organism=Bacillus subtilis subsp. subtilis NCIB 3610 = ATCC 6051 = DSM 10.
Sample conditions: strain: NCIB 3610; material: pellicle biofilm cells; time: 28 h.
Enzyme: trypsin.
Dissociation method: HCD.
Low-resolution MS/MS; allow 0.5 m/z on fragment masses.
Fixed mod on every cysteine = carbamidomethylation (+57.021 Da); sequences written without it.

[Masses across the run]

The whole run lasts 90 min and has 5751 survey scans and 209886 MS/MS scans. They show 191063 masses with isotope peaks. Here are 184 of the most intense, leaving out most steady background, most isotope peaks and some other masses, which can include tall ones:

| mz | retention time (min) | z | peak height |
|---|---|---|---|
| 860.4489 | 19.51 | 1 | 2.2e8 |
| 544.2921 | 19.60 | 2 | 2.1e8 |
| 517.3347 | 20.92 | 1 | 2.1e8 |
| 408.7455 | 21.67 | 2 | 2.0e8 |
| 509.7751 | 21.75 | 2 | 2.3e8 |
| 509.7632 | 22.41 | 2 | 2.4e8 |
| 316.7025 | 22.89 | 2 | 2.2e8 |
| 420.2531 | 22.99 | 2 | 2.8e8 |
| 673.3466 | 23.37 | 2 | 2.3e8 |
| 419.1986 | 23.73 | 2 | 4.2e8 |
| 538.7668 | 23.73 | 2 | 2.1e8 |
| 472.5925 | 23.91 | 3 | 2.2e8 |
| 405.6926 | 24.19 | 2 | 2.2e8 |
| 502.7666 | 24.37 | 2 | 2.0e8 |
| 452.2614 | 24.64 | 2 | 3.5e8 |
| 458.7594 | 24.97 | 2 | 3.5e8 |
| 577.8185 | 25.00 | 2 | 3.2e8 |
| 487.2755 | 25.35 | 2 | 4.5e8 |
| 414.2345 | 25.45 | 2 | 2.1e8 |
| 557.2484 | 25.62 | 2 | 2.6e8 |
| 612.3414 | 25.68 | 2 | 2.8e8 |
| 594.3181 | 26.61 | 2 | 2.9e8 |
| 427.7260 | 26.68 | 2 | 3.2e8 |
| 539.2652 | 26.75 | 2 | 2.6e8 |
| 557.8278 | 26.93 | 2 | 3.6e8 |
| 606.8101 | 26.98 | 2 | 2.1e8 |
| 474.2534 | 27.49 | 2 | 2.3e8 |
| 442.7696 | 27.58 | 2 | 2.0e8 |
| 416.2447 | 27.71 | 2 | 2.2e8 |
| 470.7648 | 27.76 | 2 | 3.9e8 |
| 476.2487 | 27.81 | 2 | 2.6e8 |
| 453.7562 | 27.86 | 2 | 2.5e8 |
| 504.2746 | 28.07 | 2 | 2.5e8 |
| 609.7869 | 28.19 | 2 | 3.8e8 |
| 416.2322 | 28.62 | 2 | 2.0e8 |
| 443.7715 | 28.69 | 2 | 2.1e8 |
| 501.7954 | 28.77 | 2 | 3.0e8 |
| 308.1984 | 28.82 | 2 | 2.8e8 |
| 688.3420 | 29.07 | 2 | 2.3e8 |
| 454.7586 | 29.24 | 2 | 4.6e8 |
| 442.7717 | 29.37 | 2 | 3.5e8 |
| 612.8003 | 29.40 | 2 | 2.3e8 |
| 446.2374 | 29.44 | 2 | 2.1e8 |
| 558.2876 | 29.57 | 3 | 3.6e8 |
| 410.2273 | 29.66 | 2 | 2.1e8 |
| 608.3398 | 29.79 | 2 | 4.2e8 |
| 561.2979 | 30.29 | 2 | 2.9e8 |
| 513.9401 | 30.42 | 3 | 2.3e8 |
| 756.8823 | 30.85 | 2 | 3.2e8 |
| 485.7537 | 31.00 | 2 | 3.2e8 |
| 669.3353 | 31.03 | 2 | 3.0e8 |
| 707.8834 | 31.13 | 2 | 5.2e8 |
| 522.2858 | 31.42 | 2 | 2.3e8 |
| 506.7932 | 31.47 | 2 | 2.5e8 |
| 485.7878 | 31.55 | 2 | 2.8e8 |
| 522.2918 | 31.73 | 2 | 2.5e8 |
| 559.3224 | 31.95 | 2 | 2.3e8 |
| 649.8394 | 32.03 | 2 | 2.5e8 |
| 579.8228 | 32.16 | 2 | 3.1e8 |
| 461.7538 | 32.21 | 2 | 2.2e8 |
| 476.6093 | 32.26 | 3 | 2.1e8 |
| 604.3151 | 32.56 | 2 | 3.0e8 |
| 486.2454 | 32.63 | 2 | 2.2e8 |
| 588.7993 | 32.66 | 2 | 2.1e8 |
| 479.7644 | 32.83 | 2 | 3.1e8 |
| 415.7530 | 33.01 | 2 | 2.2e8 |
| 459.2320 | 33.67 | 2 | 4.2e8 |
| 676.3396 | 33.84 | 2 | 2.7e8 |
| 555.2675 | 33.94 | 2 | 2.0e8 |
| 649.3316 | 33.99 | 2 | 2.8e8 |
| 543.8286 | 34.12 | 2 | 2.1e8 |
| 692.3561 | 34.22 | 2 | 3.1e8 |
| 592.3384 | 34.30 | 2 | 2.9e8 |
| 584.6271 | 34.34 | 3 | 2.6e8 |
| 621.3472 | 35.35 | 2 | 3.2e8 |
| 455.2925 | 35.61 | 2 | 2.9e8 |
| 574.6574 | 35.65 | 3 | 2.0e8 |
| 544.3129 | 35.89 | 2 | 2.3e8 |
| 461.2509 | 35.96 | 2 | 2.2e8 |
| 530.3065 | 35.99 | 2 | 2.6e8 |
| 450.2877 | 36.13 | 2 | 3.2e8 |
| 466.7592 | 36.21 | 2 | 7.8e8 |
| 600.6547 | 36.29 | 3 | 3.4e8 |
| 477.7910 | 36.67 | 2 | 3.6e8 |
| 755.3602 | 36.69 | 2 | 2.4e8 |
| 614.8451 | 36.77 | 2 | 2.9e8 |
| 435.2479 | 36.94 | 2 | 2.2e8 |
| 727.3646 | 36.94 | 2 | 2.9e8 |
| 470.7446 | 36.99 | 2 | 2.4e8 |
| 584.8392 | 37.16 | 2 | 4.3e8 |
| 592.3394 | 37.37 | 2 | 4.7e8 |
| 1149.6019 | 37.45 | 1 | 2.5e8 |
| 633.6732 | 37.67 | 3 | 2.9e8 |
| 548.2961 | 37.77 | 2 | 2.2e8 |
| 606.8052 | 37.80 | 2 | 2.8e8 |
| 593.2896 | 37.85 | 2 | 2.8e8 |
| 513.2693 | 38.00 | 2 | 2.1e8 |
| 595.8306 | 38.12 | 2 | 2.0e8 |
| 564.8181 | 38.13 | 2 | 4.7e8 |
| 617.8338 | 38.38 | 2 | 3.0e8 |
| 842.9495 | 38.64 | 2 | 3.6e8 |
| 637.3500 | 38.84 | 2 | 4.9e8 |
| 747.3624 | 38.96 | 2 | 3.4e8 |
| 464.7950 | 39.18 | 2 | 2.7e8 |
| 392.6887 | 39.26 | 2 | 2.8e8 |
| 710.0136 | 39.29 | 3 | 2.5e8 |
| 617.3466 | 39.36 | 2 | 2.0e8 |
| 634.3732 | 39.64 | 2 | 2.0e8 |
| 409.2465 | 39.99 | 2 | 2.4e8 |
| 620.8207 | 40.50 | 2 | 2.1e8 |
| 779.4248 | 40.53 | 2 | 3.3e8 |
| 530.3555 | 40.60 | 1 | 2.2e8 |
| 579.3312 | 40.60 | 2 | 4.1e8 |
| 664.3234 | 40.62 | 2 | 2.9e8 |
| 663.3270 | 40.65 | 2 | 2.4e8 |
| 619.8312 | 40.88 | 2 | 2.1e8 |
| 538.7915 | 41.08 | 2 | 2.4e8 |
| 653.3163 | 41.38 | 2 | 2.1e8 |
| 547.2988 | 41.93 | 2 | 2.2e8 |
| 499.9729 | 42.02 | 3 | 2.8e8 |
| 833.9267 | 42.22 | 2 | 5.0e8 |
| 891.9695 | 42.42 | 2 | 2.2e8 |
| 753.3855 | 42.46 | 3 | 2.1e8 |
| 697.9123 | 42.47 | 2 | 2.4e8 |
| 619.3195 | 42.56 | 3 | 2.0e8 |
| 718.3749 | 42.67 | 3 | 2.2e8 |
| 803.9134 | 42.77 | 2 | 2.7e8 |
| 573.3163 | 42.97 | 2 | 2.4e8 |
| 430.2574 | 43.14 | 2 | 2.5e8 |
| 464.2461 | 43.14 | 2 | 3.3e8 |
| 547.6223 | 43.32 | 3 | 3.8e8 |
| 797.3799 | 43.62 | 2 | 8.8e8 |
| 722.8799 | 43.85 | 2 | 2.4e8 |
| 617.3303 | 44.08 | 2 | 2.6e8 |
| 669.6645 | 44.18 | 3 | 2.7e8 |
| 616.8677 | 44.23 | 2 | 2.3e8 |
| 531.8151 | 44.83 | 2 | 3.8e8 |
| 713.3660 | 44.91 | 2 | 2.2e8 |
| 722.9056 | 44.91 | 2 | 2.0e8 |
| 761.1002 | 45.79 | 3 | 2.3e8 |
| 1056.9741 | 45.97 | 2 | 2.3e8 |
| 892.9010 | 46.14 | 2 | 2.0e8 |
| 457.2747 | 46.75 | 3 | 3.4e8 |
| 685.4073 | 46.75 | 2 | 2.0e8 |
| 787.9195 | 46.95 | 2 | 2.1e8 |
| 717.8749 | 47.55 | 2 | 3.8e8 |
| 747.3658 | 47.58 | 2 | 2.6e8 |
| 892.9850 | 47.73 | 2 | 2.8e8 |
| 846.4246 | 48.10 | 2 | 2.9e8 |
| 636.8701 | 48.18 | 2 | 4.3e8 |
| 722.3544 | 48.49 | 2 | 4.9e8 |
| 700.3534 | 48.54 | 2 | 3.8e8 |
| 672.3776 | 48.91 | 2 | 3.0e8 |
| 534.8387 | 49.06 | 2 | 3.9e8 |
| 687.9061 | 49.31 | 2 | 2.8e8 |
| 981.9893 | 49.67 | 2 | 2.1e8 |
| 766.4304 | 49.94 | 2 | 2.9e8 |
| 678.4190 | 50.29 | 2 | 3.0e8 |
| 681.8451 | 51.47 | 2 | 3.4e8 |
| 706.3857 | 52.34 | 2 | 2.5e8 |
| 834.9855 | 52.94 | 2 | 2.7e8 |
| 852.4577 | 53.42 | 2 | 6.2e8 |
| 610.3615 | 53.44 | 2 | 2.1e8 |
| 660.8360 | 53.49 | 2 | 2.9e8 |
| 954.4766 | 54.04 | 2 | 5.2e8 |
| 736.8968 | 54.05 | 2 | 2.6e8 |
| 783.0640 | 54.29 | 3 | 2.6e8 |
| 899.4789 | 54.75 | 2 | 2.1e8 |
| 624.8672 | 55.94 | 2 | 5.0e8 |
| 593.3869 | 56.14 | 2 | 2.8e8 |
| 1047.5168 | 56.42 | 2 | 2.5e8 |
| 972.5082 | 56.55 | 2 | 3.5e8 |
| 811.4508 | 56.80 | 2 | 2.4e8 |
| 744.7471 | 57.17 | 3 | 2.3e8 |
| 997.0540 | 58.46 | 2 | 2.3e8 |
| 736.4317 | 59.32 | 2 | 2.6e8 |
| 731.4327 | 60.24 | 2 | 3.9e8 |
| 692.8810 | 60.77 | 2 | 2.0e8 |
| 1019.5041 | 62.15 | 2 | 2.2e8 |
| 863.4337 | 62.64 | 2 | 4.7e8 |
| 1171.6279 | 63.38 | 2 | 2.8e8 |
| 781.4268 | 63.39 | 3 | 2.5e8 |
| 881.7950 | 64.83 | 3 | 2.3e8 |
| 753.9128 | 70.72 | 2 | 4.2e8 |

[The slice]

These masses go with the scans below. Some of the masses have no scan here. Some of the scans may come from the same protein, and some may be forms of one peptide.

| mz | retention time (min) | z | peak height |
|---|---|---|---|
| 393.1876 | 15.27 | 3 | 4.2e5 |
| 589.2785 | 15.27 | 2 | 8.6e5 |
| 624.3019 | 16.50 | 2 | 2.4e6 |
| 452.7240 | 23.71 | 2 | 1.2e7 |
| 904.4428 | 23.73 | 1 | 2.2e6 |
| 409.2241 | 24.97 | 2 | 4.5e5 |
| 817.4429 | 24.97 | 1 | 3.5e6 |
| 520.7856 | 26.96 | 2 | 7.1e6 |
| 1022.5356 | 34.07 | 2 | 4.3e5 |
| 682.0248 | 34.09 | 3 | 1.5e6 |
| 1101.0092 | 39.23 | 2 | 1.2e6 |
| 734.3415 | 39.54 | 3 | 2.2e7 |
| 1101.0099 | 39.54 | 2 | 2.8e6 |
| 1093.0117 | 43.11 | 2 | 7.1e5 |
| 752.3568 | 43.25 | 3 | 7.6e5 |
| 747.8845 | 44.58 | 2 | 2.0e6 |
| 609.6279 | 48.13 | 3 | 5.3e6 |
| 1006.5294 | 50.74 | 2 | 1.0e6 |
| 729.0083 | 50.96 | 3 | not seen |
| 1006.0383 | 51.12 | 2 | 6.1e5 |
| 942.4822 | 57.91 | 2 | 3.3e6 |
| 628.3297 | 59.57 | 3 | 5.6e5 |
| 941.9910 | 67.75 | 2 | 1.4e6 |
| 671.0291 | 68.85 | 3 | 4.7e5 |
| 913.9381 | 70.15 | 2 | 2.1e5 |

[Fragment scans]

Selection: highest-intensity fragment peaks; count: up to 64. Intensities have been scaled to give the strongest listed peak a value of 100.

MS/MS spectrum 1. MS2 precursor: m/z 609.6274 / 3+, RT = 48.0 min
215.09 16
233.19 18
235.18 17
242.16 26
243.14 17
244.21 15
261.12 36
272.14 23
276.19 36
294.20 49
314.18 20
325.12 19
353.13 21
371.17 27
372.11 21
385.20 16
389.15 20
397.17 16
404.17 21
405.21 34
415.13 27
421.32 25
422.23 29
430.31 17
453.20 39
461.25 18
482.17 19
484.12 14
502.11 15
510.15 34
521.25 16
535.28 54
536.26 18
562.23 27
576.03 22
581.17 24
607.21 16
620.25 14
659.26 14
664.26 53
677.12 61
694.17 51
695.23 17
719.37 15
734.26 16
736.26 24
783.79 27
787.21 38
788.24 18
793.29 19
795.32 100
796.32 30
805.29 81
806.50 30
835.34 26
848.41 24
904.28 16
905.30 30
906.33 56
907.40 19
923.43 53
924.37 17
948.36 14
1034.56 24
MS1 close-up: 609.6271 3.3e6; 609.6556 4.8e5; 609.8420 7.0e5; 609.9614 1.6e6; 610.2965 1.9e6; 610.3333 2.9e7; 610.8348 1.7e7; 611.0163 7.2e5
Peptide candidates:
1. TPTDFDQVQMEIQFK, 0.99
From: Major biofilm matrix component (tasA, P54507)
Ion assignments:
272.14: a3
276.19: y2-H2O
294.20: y2
397.17: b4-H2O
404.17: y3-H2O
405.21: y3-NH3
415.13: b4
422.23: y3
453.20: b8++
535.28: y4
536.26: y4 M+1
562.23: b5
576.03: y9++
659.26: b6-H2O
664.26: y5
677.12: b6
694.17: b12-H2O++
795.32: y6
796.32: y6 M+1
805.29: b7
904.28: b8
923.43: y7
924.37: y7 M+1

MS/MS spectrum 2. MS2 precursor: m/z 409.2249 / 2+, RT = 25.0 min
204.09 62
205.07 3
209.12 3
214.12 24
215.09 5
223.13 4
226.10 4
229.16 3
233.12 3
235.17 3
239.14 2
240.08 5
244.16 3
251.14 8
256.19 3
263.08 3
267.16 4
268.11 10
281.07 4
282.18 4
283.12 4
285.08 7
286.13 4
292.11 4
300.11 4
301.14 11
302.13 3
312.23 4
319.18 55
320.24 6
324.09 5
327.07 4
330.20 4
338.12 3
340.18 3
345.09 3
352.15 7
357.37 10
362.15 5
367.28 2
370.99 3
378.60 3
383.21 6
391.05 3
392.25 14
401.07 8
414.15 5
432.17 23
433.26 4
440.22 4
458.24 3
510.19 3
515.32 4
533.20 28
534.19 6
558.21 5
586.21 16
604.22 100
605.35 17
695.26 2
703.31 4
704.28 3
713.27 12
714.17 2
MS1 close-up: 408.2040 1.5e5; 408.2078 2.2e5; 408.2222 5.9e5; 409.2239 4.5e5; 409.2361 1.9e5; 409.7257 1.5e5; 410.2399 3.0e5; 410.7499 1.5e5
Peptide candidates:
1. NVATIDGK, 0.99
From: Major biofilm matrix component (tasA, P54507)
Ion assignments:
204.09: y2
214.12: b2
268.11: b3-NH3
285.08: b3
301.14: y3-H2O
319.18: y3
414.15: y4-H2O
432.17: y4
433.26: y4 M+1
533.20: y5
534.19: y5 M+1
586.21: y6-H2O or a6
604.22: y6
605.35: y6 M+1
703.31: y7

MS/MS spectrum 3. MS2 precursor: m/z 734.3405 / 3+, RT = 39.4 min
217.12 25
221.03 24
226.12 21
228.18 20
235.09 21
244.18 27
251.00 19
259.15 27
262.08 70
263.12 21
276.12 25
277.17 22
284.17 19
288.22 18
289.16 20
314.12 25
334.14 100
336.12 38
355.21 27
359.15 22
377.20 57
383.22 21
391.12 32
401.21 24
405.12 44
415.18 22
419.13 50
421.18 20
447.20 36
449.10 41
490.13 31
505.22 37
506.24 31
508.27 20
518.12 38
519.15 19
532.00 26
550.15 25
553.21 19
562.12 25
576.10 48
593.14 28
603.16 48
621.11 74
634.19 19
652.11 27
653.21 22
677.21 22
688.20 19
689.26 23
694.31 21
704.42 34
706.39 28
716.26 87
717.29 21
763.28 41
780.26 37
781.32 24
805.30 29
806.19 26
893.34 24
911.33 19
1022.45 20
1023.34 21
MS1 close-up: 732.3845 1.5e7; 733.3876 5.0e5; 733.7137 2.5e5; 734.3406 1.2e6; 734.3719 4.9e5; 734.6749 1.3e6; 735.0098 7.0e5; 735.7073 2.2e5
Against scan 1, the neutral mass is about 374.14 Da heavier. Shared peaks include that scan's b4, b5, b6 and b7.
Peptide candidates:
1. TPTDFDQVQM[Oxidation]EIQFKDDK, 0.99
From: Major biofilm matrix component (tasA, P54507)
Ion assignments:
262.08: y2
359.15: y3-H2O
377.20: y3
415.18: b4
447.20: y7++
505.22: y4
562.12: b5
677.21: b6
763.28: y12++ or y6-NH3
780.26: y6
781.32: y6 M+1
805.30: b7
893.34: y7
1022.45: y8

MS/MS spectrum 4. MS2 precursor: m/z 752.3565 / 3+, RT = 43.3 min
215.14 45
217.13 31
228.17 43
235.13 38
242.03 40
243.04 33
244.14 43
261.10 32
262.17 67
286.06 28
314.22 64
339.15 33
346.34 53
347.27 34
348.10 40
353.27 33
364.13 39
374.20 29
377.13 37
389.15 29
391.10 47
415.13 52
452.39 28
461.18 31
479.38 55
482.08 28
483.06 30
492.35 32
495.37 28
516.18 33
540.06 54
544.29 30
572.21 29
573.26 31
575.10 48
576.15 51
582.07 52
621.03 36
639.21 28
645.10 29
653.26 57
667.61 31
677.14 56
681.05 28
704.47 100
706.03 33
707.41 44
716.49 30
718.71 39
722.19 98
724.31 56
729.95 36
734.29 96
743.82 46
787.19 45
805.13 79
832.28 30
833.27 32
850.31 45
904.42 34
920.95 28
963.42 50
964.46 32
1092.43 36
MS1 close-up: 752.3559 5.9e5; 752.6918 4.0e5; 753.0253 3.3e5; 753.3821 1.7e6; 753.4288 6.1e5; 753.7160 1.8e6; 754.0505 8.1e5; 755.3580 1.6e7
Compared with scan 3, the neutral mass is about 54.05 Da heavier. The peaks in common include scan 3's b4, b6, b7, y2 and y3.
Peptide candidates:
1. TPTDFDQVQMEIQFK[Butyryl]DDK, 0.90
From: Major biofilm matrix component (tasA, P54507)
Ion assignments:
262.17: y2
377.13: y3
415.13: b4
482.08: y7++
544.29: b5-H2O
575.10: y4
582.07: b10++
677.14: b6
722.19: y5
805.13: b7
850.31: y6
904.42: b8
920.95: y14++
963.42: y7
964.46: y7 M+1
1092.43: y8

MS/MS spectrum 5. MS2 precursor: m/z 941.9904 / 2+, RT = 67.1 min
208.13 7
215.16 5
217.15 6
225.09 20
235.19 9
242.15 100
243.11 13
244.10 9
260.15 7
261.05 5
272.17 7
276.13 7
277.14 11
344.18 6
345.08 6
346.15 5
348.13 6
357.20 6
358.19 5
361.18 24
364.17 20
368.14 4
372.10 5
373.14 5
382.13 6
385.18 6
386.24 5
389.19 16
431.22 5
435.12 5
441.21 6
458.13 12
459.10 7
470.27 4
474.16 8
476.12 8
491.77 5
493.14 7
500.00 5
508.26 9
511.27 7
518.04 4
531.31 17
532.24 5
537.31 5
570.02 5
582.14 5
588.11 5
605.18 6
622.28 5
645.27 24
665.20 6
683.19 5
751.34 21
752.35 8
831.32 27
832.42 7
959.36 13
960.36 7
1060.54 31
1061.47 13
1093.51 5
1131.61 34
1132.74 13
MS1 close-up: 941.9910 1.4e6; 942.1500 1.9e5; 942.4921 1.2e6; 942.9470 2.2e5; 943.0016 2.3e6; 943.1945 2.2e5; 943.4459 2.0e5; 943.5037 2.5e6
Peptide candidates:
1. LQFSFEATQWNGLTIK, 0.99
From: Major biofilm matrix component (tasA, P54507)
Ion assignments:
225.09: b2-NH3
242.15: b2 or y2-H2O
260.15: y2
344.18: y3-NH3
361.18: y3 or a3
372.10: b3-NH3
389.19: b3
458.13: b4-H2O
474.16: y4
476.12: b4
531.31: y5
532.24: y5 M+1
605.18: b5-H2O
645.27: y6
752.35: b6
831.32: y7
832.42: y7 M+1
959.36: y8
960.36: y8 M+1
1060.54: y9
1061.47: y9 M+1
1131.61: y10
1132.74: y10 M+1

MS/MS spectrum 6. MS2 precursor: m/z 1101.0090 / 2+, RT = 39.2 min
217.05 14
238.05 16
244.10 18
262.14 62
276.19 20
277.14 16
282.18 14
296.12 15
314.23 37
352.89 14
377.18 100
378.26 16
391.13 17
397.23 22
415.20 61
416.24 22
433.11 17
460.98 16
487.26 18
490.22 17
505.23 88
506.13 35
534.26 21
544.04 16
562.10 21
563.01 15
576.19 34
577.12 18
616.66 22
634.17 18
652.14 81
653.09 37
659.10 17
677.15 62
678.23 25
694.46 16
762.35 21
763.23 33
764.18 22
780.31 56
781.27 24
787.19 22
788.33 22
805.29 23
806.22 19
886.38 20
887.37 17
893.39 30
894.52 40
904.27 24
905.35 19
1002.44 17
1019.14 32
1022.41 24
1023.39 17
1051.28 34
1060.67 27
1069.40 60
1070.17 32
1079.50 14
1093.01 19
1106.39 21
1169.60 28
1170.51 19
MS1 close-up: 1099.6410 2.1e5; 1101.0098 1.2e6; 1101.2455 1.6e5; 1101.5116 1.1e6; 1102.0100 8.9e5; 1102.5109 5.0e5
The same neutral mass as scan 3, at another charge and at about the same time. Recurring here: scan 3's b6, b7, y2, y3, y4, y6, y7 and y8.
Peptide candidates:
1. TPTDFDQVQM[Oxidation]EIQFKDDK, 0.99
From: Major biofilm matrix component (tasA, P54507)
Ion assignments:
244.10: y2-H2O
262.14: y2
282.18: b3-H2O
377.18: y3
378.26: y3 M+1
397.23: b4-H2O
415.20: b4
416.24: b4 M+1
487.26: y4-H2O
505.23: y4
506.13: y4 M+1
534.26: a5
544.04: b5-H2O
562.10: b5
634.17: y5-H2O
652.14: y5
653.09: y5 M+1
659.10: b6-H2O
677.15: b6
678.23: b6 M+1
762.35: y6-H2O
763.23: y12++ or y6-NH3
780.31: y6
781.27: y6 M+1
787.19: b7-H2O
788.33: b7-NH3
805.29: b7
886.38: b8-H2O
893.39: y7
904.27: b8
1022.41: y8
1023.39: y8 M+1
1169.60: y9
1170.51: y9 M+1

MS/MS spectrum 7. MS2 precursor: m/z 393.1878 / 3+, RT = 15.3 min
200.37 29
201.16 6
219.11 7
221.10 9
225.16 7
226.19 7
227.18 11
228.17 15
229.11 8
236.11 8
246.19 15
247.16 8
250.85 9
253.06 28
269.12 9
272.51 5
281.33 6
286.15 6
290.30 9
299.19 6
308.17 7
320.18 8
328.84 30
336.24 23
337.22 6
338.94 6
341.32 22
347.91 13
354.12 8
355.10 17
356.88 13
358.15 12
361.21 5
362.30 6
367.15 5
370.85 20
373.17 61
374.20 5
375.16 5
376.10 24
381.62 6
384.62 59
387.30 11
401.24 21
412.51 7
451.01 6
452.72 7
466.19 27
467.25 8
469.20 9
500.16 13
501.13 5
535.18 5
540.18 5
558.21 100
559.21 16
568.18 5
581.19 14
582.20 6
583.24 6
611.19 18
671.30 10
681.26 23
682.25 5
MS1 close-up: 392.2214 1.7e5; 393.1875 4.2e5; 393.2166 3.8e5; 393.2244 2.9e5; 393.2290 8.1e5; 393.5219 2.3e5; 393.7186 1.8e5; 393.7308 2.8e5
Peptide candidates:
1. DHTDKDGYVK, 0.99
From: Major biofilm matrix component (tasA, P54507)
Ion assignments:
228.17: y2-H2O
246.19: y2
253.06: b2
299.19: b5++
354.12: b3
355.10: y6++ or y9+++
356.88: b6++
387.30: precursor-H2O+++
466.19: y4
467.25: y4 M+1
469.20: b4
581.19: y5
582.20: y5 M+1

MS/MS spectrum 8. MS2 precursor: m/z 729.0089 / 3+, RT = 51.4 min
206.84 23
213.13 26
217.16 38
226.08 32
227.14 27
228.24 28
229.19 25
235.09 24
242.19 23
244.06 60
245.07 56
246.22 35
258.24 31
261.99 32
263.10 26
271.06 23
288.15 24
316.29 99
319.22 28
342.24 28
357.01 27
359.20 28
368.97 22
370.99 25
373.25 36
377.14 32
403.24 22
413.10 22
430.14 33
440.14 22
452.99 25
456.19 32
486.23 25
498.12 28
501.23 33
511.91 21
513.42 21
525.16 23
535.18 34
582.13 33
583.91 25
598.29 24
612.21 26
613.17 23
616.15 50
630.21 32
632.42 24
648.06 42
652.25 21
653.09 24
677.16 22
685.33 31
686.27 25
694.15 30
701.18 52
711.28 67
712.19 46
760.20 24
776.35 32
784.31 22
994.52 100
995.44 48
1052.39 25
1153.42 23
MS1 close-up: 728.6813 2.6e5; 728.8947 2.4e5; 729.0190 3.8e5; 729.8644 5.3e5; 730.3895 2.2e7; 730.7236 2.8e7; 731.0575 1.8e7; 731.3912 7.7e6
Relative to scan 3, the neutral mass is about 15.99 Da lighter. Shared peaks include that scan's b6, y2 and y3.
Peptide candidates:
1. TPTDFDQVQMEIQFKDDK, 0.90
From: Major biofilm matrix component (tasA, P54507)
Ion assignments:
261.99: y2
359.20: y3-H2O
377.14: y3
511.91: y8++
582.13: b10++
632.42: y10-H2O++
652.25: y5
677.16: b6
1153.42: y9

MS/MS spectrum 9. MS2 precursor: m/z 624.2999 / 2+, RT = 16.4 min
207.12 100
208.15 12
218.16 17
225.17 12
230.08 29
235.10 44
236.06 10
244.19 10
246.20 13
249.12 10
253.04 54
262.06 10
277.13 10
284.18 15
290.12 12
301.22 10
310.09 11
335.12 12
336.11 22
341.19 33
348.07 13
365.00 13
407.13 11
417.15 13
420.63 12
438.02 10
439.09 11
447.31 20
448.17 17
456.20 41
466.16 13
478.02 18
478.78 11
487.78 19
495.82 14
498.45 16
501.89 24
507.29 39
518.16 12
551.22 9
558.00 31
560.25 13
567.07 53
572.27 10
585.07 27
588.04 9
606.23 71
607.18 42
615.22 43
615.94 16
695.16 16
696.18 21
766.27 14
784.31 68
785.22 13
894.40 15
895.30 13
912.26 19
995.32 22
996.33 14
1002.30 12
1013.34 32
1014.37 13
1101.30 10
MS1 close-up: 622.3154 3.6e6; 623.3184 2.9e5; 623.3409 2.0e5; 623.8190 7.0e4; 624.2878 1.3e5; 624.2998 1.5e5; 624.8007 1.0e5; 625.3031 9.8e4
Against scan 7, this peptide measures about 70.04 Da heavier. Shared peaks include that scan's b2, y2 and y4.
Peptide candidates:
1. DHTDK[Butyryl]DGYVK, 0.85
From: Major biofilm matrix component (tasA, P54507)
Ion assignments:
225.17: a2
235.10: b2-H2O
246.20: y2
253.04: b2
336.11: b3-H2O
466.16: y4
498.45: y8++
567.07: y9++
615.22: precursor-H2O++
894.40: y7
995.32: y8
996.33: y8 M+1
1002.30: b8
1101.30: b9

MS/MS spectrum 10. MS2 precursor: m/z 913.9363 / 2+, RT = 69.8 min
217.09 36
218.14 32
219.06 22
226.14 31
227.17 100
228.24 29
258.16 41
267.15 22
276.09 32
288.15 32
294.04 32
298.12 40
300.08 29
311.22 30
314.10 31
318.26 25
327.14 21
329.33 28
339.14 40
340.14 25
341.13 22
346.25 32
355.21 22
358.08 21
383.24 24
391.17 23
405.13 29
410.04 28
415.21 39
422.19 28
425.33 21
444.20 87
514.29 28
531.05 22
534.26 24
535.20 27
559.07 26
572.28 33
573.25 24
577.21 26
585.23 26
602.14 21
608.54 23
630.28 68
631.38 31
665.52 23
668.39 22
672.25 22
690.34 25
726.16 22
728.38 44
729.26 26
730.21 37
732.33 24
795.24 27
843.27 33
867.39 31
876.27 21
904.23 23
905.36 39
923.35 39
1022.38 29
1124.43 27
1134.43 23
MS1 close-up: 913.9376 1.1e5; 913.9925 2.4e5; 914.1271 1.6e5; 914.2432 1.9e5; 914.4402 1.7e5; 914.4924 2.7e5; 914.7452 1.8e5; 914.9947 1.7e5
Same neutral mass as scan 1, in a different charge state, but 22 min later. The peaks in common include that scan's b4, b8, y2, y3, y4, y6 and y7.
Peptide candidates:
1. TPTDFDQVQMEIQFK, 0.90
From: Major biofilm matrix component (tasA, P54507)
Ion assignments:
276.09: y2-H2O
294.04: y2
300.08: b3
405.13: y3-NH3
415.21: b4
422.19: y3
534.26: a5
535.20: y4
795.24: y6
904.23: b8
923.35: y7
1022.38: y8

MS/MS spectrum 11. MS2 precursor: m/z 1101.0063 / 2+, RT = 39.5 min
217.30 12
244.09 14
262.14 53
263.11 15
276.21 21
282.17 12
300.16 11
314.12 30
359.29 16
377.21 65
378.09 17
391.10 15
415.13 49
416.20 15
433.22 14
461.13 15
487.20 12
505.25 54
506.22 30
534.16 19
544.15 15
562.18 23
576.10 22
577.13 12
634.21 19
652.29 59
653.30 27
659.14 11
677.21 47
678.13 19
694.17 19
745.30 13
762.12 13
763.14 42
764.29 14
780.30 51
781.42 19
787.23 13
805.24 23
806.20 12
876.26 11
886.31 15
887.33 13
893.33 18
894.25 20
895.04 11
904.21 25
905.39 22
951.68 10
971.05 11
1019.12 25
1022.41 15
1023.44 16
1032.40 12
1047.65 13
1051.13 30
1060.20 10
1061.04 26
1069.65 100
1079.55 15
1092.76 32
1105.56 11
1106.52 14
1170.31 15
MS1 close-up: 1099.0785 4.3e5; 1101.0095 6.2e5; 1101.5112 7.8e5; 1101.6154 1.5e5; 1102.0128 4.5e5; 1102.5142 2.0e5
Same neutral mass as scan 3, at another charge and at about the same time. The peaks in common include that scan's b6, b7, y2, y3, y4, y6, y7 and y8.
Peptide candidates:
1. TPTDFDQVQM[Oxidation]EIQFKDDK, 0.99
From: Major biofilm matrix component (tasA, P54507)
Ion assignments:
244.09: y2-H2O
262.14: y2
282.17: b3-H2O
300.16: b3
377.21: y3
378.09: y3 M+1
415.13: b4
416.20: b4 M+1
487.20: y4-H2O
505.25: y4
534.16: a5
544.15: b5-H2O
562.18: b5
652.29: y5
653.30: y5 M+1
659.14: b6-H2O
677.21: b6
678.13: b6 M+1
763.14: y12++
780.30: y6
781.42: y6 M+1
787.23: b7-H2O
805.24: b7
806.20: b7 M+1
886.31: b8-H2O
893.33: y7
1022.41: y8
1032.40: b9
1092.76: precursor-NH3++

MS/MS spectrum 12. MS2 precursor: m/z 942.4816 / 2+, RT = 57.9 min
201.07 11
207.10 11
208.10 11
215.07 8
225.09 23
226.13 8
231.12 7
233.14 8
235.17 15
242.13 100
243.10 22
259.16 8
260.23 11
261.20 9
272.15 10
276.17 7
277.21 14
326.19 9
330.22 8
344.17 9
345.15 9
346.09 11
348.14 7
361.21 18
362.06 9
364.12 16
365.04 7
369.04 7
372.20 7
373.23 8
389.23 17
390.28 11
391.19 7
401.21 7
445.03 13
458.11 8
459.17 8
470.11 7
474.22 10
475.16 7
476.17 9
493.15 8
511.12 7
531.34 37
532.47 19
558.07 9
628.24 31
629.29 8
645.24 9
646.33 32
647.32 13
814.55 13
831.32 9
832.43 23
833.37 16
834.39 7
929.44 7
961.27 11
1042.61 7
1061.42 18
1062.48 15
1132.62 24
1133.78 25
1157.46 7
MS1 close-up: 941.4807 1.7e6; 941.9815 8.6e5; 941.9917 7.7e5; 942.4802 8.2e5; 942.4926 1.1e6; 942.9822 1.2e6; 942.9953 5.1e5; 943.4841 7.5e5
Against scan 5, this peptide measures about 0.98 Da heavier. Recurring here: scan 5's b3, b4, y2, y4 and y5.
Peptide candidates:
1. LQFSFEATQWN[Deamidated]GLTIK, 0.95
From: Major biofilm matrix component (tasA, P54507)
Ion assignments:
225.09: b2-NH3
242.13: b2
260.23: y2
344.17: y3-NH3
361.21: y3 or a3
372.20: b3-NH3
389.23: b3
474.22: y4
476.17: b4
531.34: y5
646.33: y6
647.32: y6 M+1
832.43: y7
833.37: y7 M+1
1061.42: y9
1062.48: y9 M+1
1132.62: y10

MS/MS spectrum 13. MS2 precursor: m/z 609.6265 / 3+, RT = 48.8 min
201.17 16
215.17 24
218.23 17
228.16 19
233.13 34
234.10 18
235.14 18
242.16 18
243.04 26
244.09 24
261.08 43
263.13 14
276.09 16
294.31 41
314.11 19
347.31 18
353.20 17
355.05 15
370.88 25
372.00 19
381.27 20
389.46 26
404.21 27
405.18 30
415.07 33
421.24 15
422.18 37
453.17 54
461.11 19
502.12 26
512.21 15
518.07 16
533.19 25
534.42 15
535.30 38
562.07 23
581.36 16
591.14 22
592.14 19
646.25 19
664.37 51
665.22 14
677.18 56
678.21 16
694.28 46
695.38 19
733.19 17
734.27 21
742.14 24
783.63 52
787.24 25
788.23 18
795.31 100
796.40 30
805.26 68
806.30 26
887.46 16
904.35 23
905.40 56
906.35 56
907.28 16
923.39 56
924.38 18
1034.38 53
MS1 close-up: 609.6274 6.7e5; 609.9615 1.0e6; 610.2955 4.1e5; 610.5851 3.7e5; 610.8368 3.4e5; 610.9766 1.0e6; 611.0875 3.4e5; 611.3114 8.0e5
Same neutral mass as scan 10, at another charge, but 21 min earlier. Recurring here: that scan's b4, b8, y2, y3, y4, y6 and y7.
Peptide candidates:
1. TPTDFDQVQMEIQFK, 0.99
From: Major biofilm matrix component (tasA, P54507)
Ion assignments:
276.09: y2-H2O
294.31: y2
404.21: y3-H2O
405.18: y3-NH3
415.07: b4
422.18: y3
453.17: b8++
512.21: y8++
535.30: y4
646.25: y5-H2O
664.37: y5
665.22: y5 M+1
677.18: b6
678.21: b6 M+1
694.28: b12-H2O++
787.24: b7-H2O
795.31: y6
796.40: y6 M+1
805.26: b7
806.30: b7 M+1
904.35: b8
923.39: y7
924.38: y7 M+1

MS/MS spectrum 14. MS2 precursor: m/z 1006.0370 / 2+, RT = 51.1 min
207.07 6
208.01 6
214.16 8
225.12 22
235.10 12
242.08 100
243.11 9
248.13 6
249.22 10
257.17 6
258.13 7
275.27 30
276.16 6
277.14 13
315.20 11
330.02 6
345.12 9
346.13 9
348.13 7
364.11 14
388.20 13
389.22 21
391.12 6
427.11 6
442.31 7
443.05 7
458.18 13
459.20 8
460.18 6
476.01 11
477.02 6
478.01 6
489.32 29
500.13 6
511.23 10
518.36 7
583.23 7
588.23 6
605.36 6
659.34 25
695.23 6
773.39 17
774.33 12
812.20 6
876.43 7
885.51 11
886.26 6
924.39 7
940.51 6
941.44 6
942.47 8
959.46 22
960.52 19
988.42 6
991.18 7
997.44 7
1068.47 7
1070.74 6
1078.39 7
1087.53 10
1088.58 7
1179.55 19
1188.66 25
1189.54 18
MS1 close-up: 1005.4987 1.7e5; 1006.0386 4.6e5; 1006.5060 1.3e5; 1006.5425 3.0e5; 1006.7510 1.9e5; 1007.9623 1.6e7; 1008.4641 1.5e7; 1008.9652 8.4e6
Against scan 5, the neutral mass is about 128.09 Da heavier. Recurring here: that scan's b3. Moved by the same mass: that scan's y2 to 388.20 (y3 here), y5 to 659.34 (y6 here), y6 to 773.39 (y7 here), y7 to 959.46 (y8 here), y8 to 1087.53 (y9 here).
Peptide candidates:
1. LQFSFEATQWNGLTIKK, 0.99
From: Major biofilm matrix component (tasA, P54507)
Ion assignments:
214.16: a2
225.12: b2-NH3
242.08: b2
257.17: y2-H2O
258.13: y2-NH3
275.27: y2
388.20: y3
389.22: b3
458.18: b4-H2O
489.32: y4
605.36: b5-H2O
659.34: y6
773.39: y7
885.51: y15++
924.39: b8
941.44: y8-H2O
942.47: y8-NH3
959.46: y8
1087.53: y9
1088.58: y9 M+1
1188.66: y10
1189.54: y10 M+1

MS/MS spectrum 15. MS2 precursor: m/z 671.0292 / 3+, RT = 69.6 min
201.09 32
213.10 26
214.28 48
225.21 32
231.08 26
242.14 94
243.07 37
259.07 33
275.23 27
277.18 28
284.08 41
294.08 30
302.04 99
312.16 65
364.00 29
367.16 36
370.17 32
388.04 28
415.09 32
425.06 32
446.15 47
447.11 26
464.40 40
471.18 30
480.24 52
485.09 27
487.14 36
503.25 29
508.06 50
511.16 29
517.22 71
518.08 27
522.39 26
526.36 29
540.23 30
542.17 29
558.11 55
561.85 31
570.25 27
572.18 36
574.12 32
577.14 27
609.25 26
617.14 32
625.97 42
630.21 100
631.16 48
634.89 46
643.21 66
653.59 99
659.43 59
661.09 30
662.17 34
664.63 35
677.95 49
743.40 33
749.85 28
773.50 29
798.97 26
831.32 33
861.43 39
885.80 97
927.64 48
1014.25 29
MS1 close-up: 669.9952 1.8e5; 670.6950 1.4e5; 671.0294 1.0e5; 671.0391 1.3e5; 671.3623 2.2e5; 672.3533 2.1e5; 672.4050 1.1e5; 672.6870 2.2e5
Same neutral mass as scan 14, in a different charge state, but 18 min later. Recurring here: scan 14's b2, y2, y6, y7 and y15++.
Peptide candidates:
1. LQFSFEATQWNGLTIKK, 0.99
From: Major biofilm matrix component (tasA, P54507)
Ion assignments:
214.28: a2
242.14: b2
275.23: y2
471.18: y4-H2O or y8-H2O++
480.24: y8++
630.21: y11++
659.43: y6
773.50: y7
885.80: y15++

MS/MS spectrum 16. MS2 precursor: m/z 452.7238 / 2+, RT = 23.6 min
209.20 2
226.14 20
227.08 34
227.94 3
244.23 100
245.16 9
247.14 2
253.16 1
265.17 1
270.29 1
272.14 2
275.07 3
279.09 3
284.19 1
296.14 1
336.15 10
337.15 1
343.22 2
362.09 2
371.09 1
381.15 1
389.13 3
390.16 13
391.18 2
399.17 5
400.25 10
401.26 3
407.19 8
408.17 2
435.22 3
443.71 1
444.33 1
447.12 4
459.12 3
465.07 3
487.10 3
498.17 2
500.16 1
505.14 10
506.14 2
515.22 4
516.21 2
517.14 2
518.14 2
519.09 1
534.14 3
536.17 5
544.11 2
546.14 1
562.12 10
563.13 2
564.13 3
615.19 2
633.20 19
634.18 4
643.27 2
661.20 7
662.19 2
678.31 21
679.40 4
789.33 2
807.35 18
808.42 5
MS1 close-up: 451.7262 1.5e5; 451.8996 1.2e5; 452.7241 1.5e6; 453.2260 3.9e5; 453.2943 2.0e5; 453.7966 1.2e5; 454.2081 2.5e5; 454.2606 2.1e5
Peptide candidates:
1. PEYDGVPK, 0.99
From: Major biofilm matrix component (tasA, P54507)
Ion assignments:
209.20: b2-H2O
226.14: y2-H2O
227.08: b2
244.23: y2
390.16: b3
391.18: b3 M+1
400.25: y4
401.26: y4 M+1
487.10: b4-H2O
505.14: b4
506.14: b4 M+1
515.22: y5
516.21: y5 M+1
534.14: a5
544.11: b5-H2O
562.12: b5
563.13: b5 M+1
661.20: b6
662.19: b6 M+1
678.31: y6
679.40: y6 M+1
789.33: y7-H2O
807.35: y7
808.42: y7 M+1

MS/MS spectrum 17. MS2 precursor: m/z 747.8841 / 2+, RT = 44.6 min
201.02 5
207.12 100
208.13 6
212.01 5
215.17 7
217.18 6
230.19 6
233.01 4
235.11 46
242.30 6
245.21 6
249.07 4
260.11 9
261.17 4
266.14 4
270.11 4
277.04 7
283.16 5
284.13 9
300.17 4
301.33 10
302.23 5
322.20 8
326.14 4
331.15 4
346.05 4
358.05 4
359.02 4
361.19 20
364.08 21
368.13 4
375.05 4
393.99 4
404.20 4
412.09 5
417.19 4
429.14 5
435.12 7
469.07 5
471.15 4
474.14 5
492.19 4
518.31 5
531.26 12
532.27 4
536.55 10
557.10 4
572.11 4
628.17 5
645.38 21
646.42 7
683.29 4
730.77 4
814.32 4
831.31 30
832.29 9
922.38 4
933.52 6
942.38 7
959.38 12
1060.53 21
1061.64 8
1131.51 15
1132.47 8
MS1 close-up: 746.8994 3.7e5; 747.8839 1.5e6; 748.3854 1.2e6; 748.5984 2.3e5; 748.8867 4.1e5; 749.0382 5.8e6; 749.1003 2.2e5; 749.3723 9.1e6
Compared with scan 5, the neutral mass is about 388.21 Da lighter. The peaks in common include that scan's y2, y5, y6, y7, y8, y9 and y10. Shifted by that mass: scan 5's b6 to 364.08 (b3 here).
Peptide candidates:
1. SFEATQWNGLTIK, 0.99
From: Major biofilm matrix component (tasA, P54507)
Ion assignments:
207.12: a2
217.18: b2-H2O
235.11: b2
260.11: y2
346.05: b3-H2O
361.19: y3
364.08: b3
417.19: b4-H2O
435.12: b4
518.31: b5-H2O
531.26: y5
532.27: y5 M+1
645.38: y6
646.42: y6 M+1
814.32: y7-NH3
831.31: y7
942.38: y8-NH3
959.38: y8
1060.53: y9
1061.64: y9 M+1
1131.51: y10
1132.47: y10 M+1

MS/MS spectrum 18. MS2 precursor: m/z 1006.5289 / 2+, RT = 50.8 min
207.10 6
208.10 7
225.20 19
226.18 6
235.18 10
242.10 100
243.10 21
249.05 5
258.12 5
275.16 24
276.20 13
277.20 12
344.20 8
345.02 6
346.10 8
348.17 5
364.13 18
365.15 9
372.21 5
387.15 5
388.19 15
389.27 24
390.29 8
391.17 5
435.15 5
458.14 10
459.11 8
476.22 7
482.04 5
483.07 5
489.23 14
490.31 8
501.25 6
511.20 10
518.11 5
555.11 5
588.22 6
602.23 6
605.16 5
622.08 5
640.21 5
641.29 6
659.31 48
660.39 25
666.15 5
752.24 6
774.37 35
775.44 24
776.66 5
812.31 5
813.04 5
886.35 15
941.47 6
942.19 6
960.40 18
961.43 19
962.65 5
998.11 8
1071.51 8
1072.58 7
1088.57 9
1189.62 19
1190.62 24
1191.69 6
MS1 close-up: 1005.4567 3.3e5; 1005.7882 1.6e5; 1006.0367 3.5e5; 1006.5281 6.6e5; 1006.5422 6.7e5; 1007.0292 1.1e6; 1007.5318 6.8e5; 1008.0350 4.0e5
Against scan 15, the neutral mass is about 0.98 Da heavier. The peaks in common include scan 15's b2, y2 and y6.
Peptide candidates:
1. LQFSFEATQWN[Deamidated]GLTIKK, 0.98
From: Major biofilm matrix component (tasA, P54507)
Ion assignments:
225.20: b2-NH3
242.10: b2
258.12: y2-NH3
275.16: y2
372.21: b3-NH3
388.19: y3
389.27: b3
390.29: b3 M+1
458.14: b4-H2O
476.22: b4
489.23: y4
602.23: y5
605.16: b5-H2O
641.29: y6-H2O
659.31: y6
660.39: y6 M+1
752.24: b6
774.37: y7
812.31: y14++
886.35: y15++
960.40: y8
1071.51: y9-NH3
1088.57: y9
1189.62: y10

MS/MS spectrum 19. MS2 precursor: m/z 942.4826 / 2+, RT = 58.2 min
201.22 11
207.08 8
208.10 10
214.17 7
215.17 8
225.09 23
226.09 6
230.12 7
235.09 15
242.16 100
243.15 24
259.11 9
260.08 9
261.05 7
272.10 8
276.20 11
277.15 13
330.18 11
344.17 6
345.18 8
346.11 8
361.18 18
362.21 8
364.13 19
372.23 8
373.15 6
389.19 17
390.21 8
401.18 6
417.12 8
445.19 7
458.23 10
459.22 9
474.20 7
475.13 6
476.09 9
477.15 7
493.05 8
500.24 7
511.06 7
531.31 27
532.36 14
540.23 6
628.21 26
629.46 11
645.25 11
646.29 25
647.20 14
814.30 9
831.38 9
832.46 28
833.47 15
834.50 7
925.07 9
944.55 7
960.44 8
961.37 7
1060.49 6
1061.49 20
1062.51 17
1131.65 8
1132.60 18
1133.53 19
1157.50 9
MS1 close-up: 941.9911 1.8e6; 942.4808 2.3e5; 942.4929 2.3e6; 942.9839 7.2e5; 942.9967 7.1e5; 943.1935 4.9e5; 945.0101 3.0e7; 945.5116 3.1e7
The same precursor as scan 12 and at about the same time. Shared peaks include scan 12's b4, y2, y4, y5, y6, y7, y9 and y10.
Peptide candidates:
1. LQFSFEATQWN[Deamidated]GLTIK, 0.95
From: Major biofilm matrix component (tasA, P54507)
Ion assignments:
214.17: a2
225.09: b2-NH3
242.16: b2
260.08: y2
344.17: y3-NH3
361.18: y3 or a3
372.23: b3-NH3
389.19: b3
458.23: b4-H2O
474.20: y4
476.09: b4
531.31: y5
646.29: y6
832.46: y7
833.47: y7 M+1
960.44: y8
1061.49: y9
1062.51: y9 M+1
1132.60: y10

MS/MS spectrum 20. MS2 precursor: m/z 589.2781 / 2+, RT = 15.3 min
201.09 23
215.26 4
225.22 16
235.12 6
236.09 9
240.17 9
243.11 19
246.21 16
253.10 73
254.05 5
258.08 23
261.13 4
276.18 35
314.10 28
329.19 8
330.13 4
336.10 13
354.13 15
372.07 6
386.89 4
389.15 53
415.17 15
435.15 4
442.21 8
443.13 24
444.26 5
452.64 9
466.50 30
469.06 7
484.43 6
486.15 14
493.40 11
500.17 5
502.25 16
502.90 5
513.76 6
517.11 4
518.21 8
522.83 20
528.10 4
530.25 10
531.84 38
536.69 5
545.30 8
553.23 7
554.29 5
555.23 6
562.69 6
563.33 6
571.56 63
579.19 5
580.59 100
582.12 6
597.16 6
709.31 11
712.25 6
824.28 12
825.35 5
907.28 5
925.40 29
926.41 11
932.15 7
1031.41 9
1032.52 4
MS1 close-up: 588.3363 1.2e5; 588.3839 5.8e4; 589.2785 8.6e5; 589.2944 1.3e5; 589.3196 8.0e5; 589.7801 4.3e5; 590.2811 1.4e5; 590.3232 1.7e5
Same neutral mass as scan 7, in a different charge state and at about the same time. Shared peaks include that scan's b2, b3, b4, y2 and y4.
Peptide candidates:
1. DHTDKDGYVK, 0.99
From: Major biofilm matrix component (tasA, P54507)
Ion assignments:
225.22: a2
235.12: b2-H2O
246.21: y2
253.10: b2
336.10: b3-H2O
354.13: b3
466.50: y4
469.06: b4
531.84: y9++
563.33: y5-H2O
579.19: b5-H2O
580.59: precursor-H2O++
597.16: b5
709.31: y6
712.25: b6
824.28: y7
825.35: y7 M+1
925.40: y8
926.41: y8 M+1
1031.41: b9
1032.52: b9 M+1

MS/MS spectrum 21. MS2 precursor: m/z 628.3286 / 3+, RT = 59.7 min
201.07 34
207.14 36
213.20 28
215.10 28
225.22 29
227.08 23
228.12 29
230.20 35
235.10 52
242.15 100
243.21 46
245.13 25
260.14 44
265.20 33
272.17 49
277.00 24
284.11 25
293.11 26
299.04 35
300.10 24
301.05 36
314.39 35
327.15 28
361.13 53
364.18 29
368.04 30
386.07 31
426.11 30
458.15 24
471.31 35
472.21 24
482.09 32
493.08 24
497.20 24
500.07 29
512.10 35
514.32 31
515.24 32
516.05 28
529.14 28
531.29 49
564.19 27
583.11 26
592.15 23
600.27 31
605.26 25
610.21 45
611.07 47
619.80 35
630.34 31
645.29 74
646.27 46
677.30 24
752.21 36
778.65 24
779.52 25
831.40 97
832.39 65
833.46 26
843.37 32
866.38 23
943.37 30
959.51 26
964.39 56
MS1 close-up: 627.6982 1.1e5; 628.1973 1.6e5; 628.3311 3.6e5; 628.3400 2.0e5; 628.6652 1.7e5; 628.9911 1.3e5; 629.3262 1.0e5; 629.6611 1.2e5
The same neutral mass as scan 5, in a different charge state, but 7 min earlier. Recurring here: scan 5's b6, y2, y5, y6, y7 and y8.
Peptide candidates:
1. LQFSFEATQWNGLTIK, 0.99
From: Major biofilm matrix component (tasA, P54507)
Ion assignments:
242.15: b2 or y2-H2O
260.14: y2
361.13: y3 or a3
458.15: b4-H2O
531.29: y5
605.26: b5-H2O
619.80: b10++
645.29: y6
677.30: b11++
752.21: b6
831.40: y7
832.39: y7 M+1
959.51: y8

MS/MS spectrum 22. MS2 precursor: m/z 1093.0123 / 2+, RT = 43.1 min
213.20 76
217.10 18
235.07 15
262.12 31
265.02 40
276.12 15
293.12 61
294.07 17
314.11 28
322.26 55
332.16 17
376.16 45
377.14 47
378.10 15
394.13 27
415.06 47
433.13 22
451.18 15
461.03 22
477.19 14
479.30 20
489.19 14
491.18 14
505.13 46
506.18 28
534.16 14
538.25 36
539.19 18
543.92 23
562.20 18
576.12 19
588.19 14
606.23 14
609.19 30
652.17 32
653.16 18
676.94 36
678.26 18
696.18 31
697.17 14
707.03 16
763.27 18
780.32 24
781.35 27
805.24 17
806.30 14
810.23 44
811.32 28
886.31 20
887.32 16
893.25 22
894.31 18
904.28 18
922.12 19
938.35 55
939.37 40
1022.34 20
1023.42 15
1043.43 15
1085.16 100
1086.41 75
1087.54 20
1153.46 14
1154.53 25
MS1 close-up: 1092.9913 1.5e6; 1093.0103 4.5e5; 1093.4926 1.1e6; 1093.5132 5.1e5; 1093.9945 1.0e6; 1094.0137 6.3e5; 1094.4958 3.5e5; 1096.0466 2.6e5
Same neutral mass as scan 8, at another charge, but 8 min earlier. Shared peaks include scan 8's b6, y2, y3, y5 and y9.
Peptide candidates:
1. TPTDFDQVQMEIQFKDDK, 0.99
From: Major biofilm matrix component (tasA, P54507)
Ion assignments:
262.12: y2
377.14: y3
378.10: y3 M+1
415.06: b4
505.13: y4
534.16: a5
562.20: b5
652.17: y5
676.94: b6
763.27: y6-NH3
780.32: y6
805.24: b7
886.31: b8-H2O
893.25: y7
904.28: b8
1022.34: y8
1023.42: y8 M+1
1153.46: y9

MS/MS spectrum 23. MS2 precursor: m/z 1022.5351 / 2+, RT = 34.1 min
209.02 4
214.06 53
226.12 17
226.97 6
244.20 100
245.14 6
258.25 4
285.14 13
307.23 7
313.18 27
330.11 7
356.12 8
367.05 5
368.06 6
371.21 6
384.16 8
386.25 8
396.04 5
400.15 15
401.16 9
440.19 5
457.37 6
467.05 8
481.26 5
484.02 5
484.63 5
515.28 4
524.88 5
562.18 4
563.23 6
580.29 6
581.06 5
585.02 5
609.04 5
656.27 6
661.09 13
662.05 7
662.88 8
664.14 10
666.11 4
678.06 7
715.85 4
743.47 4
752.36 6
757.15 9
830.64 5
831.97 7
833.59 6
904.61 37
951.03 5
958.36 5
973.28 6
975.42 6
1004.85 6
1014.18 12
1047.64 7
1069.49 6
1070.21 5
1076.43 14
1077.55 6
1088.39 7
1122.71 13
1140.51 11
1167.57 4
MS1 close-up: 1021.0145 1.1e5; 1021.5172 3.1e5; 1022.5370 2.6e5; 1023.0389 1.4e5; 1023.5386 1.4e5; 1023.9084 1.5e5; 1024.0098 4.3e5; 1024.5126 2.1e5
Against scan 16, this peptide measures about 1139.62 Da heavier. Shared peaks include scan 16's y2, y4 and y5.
Peptide candidates:
1. VNVATIDGK[Butyryl]TAPEYDGVPK, 0.90
From: Major biofilm matrix component (tasA, P54507)
Ion assignments:
214.06: b2
226.12: y2-H2O
244.20: y2
285.14: a3
313.18: b3
356.12: a4
367.05: b4-NH3
384.16: b4
400.15: y4
515.28: y5
580.29: b6-H2O
752.36: b8-H2O
904.61: y8
958.36: y9-NH3
975.42: y9
1069.49: b10
1076.43: y10
1077.55: y10 M+1
1122.71: b11-H2O
1140.51: b11

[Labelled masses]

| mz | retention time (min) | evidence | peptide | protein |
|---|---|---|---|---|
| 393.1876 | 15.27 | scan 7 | DHTDKDGYVK | tasA |
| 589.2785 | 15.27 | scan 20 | DHTDKDGYVK | tasA |
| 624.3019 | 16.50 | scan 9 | DHTDK[Butyryl]DGYVK | tasA |
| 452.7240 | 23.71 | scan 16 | PEYDGVPK | tasA |
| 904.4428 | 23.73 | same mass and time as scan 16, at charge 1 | PEYDGVPK | tasA |
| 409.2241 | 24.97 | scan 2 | NVATIDGK | tasA |
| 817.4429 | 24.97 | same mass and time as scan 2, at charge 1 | NVATIDGK | tasA |
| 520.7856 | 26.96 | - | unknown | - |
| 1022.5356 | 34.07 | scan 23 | VNVATIDGK[Butyryl]TAPEYDGVPK | tasA |
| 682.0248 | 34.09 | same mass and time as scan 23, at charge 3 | VNVATIDGK[Butyryl]TAPEYDGVPK | tasA |
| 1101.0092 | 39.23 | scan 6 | TPTDFDQVQM[Oxidation]EIQFKDDK | tasA |
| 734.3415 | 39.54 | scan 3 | TPTDFDQVQM[Oxidation]EIQFKDDK | tasA |
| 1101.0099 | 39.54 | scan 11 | TPTDFDQVQM[Oxidation]EIQFKDDK | tasA |
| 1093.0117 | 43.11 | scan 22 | TPTDFDQVQMEIQFKDDK | tasA |
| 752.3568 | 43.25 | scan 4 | TPTDFDQVQMEIQFK[Butyryl]DDK | tasA |
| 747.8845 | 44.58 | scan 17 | SFEATQWNGLTIK | tasA |
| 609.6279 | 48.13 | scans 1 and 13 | TPTDFDQVQMEIQFK | tasA |
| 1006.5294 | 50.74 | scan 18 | LQFSFEATQWN[Deamidated]GLTIKK | tasA |
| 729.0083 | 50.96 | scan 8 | TPTDFDQVQMEIQFKDDK | tasA |
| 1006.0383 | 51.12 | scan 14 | LQFSFEATQWNGLTIKK | tasA |
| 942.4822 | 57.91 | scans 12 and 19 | LQFSFEATQWN[Deamidated]GLTIK | tasA |
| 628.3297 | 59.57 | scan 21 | LQFSFEATQWNGLTIK | tasA |
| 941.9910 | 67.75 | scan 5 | LQFSFEATQWNGLTIK | tasA |
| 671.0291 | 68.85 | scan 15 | LQFSFEATQWNGLTIKK | tasA |
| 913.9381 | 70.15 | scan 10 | TPTDFDQVQMEIQFK | tasA |

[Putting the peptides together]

- Scans 1, 2, 3, 4, 5, 6, 7, 8, 9, 10, 11, 12, 13, 14, 15, 16, 17, 18, 19, 20, 21, 22 and 23: 9 peptides of Major biofilm matrix component (tasA, P54507). These scans cover residues 168-204 and 224-250 of its 261 residues.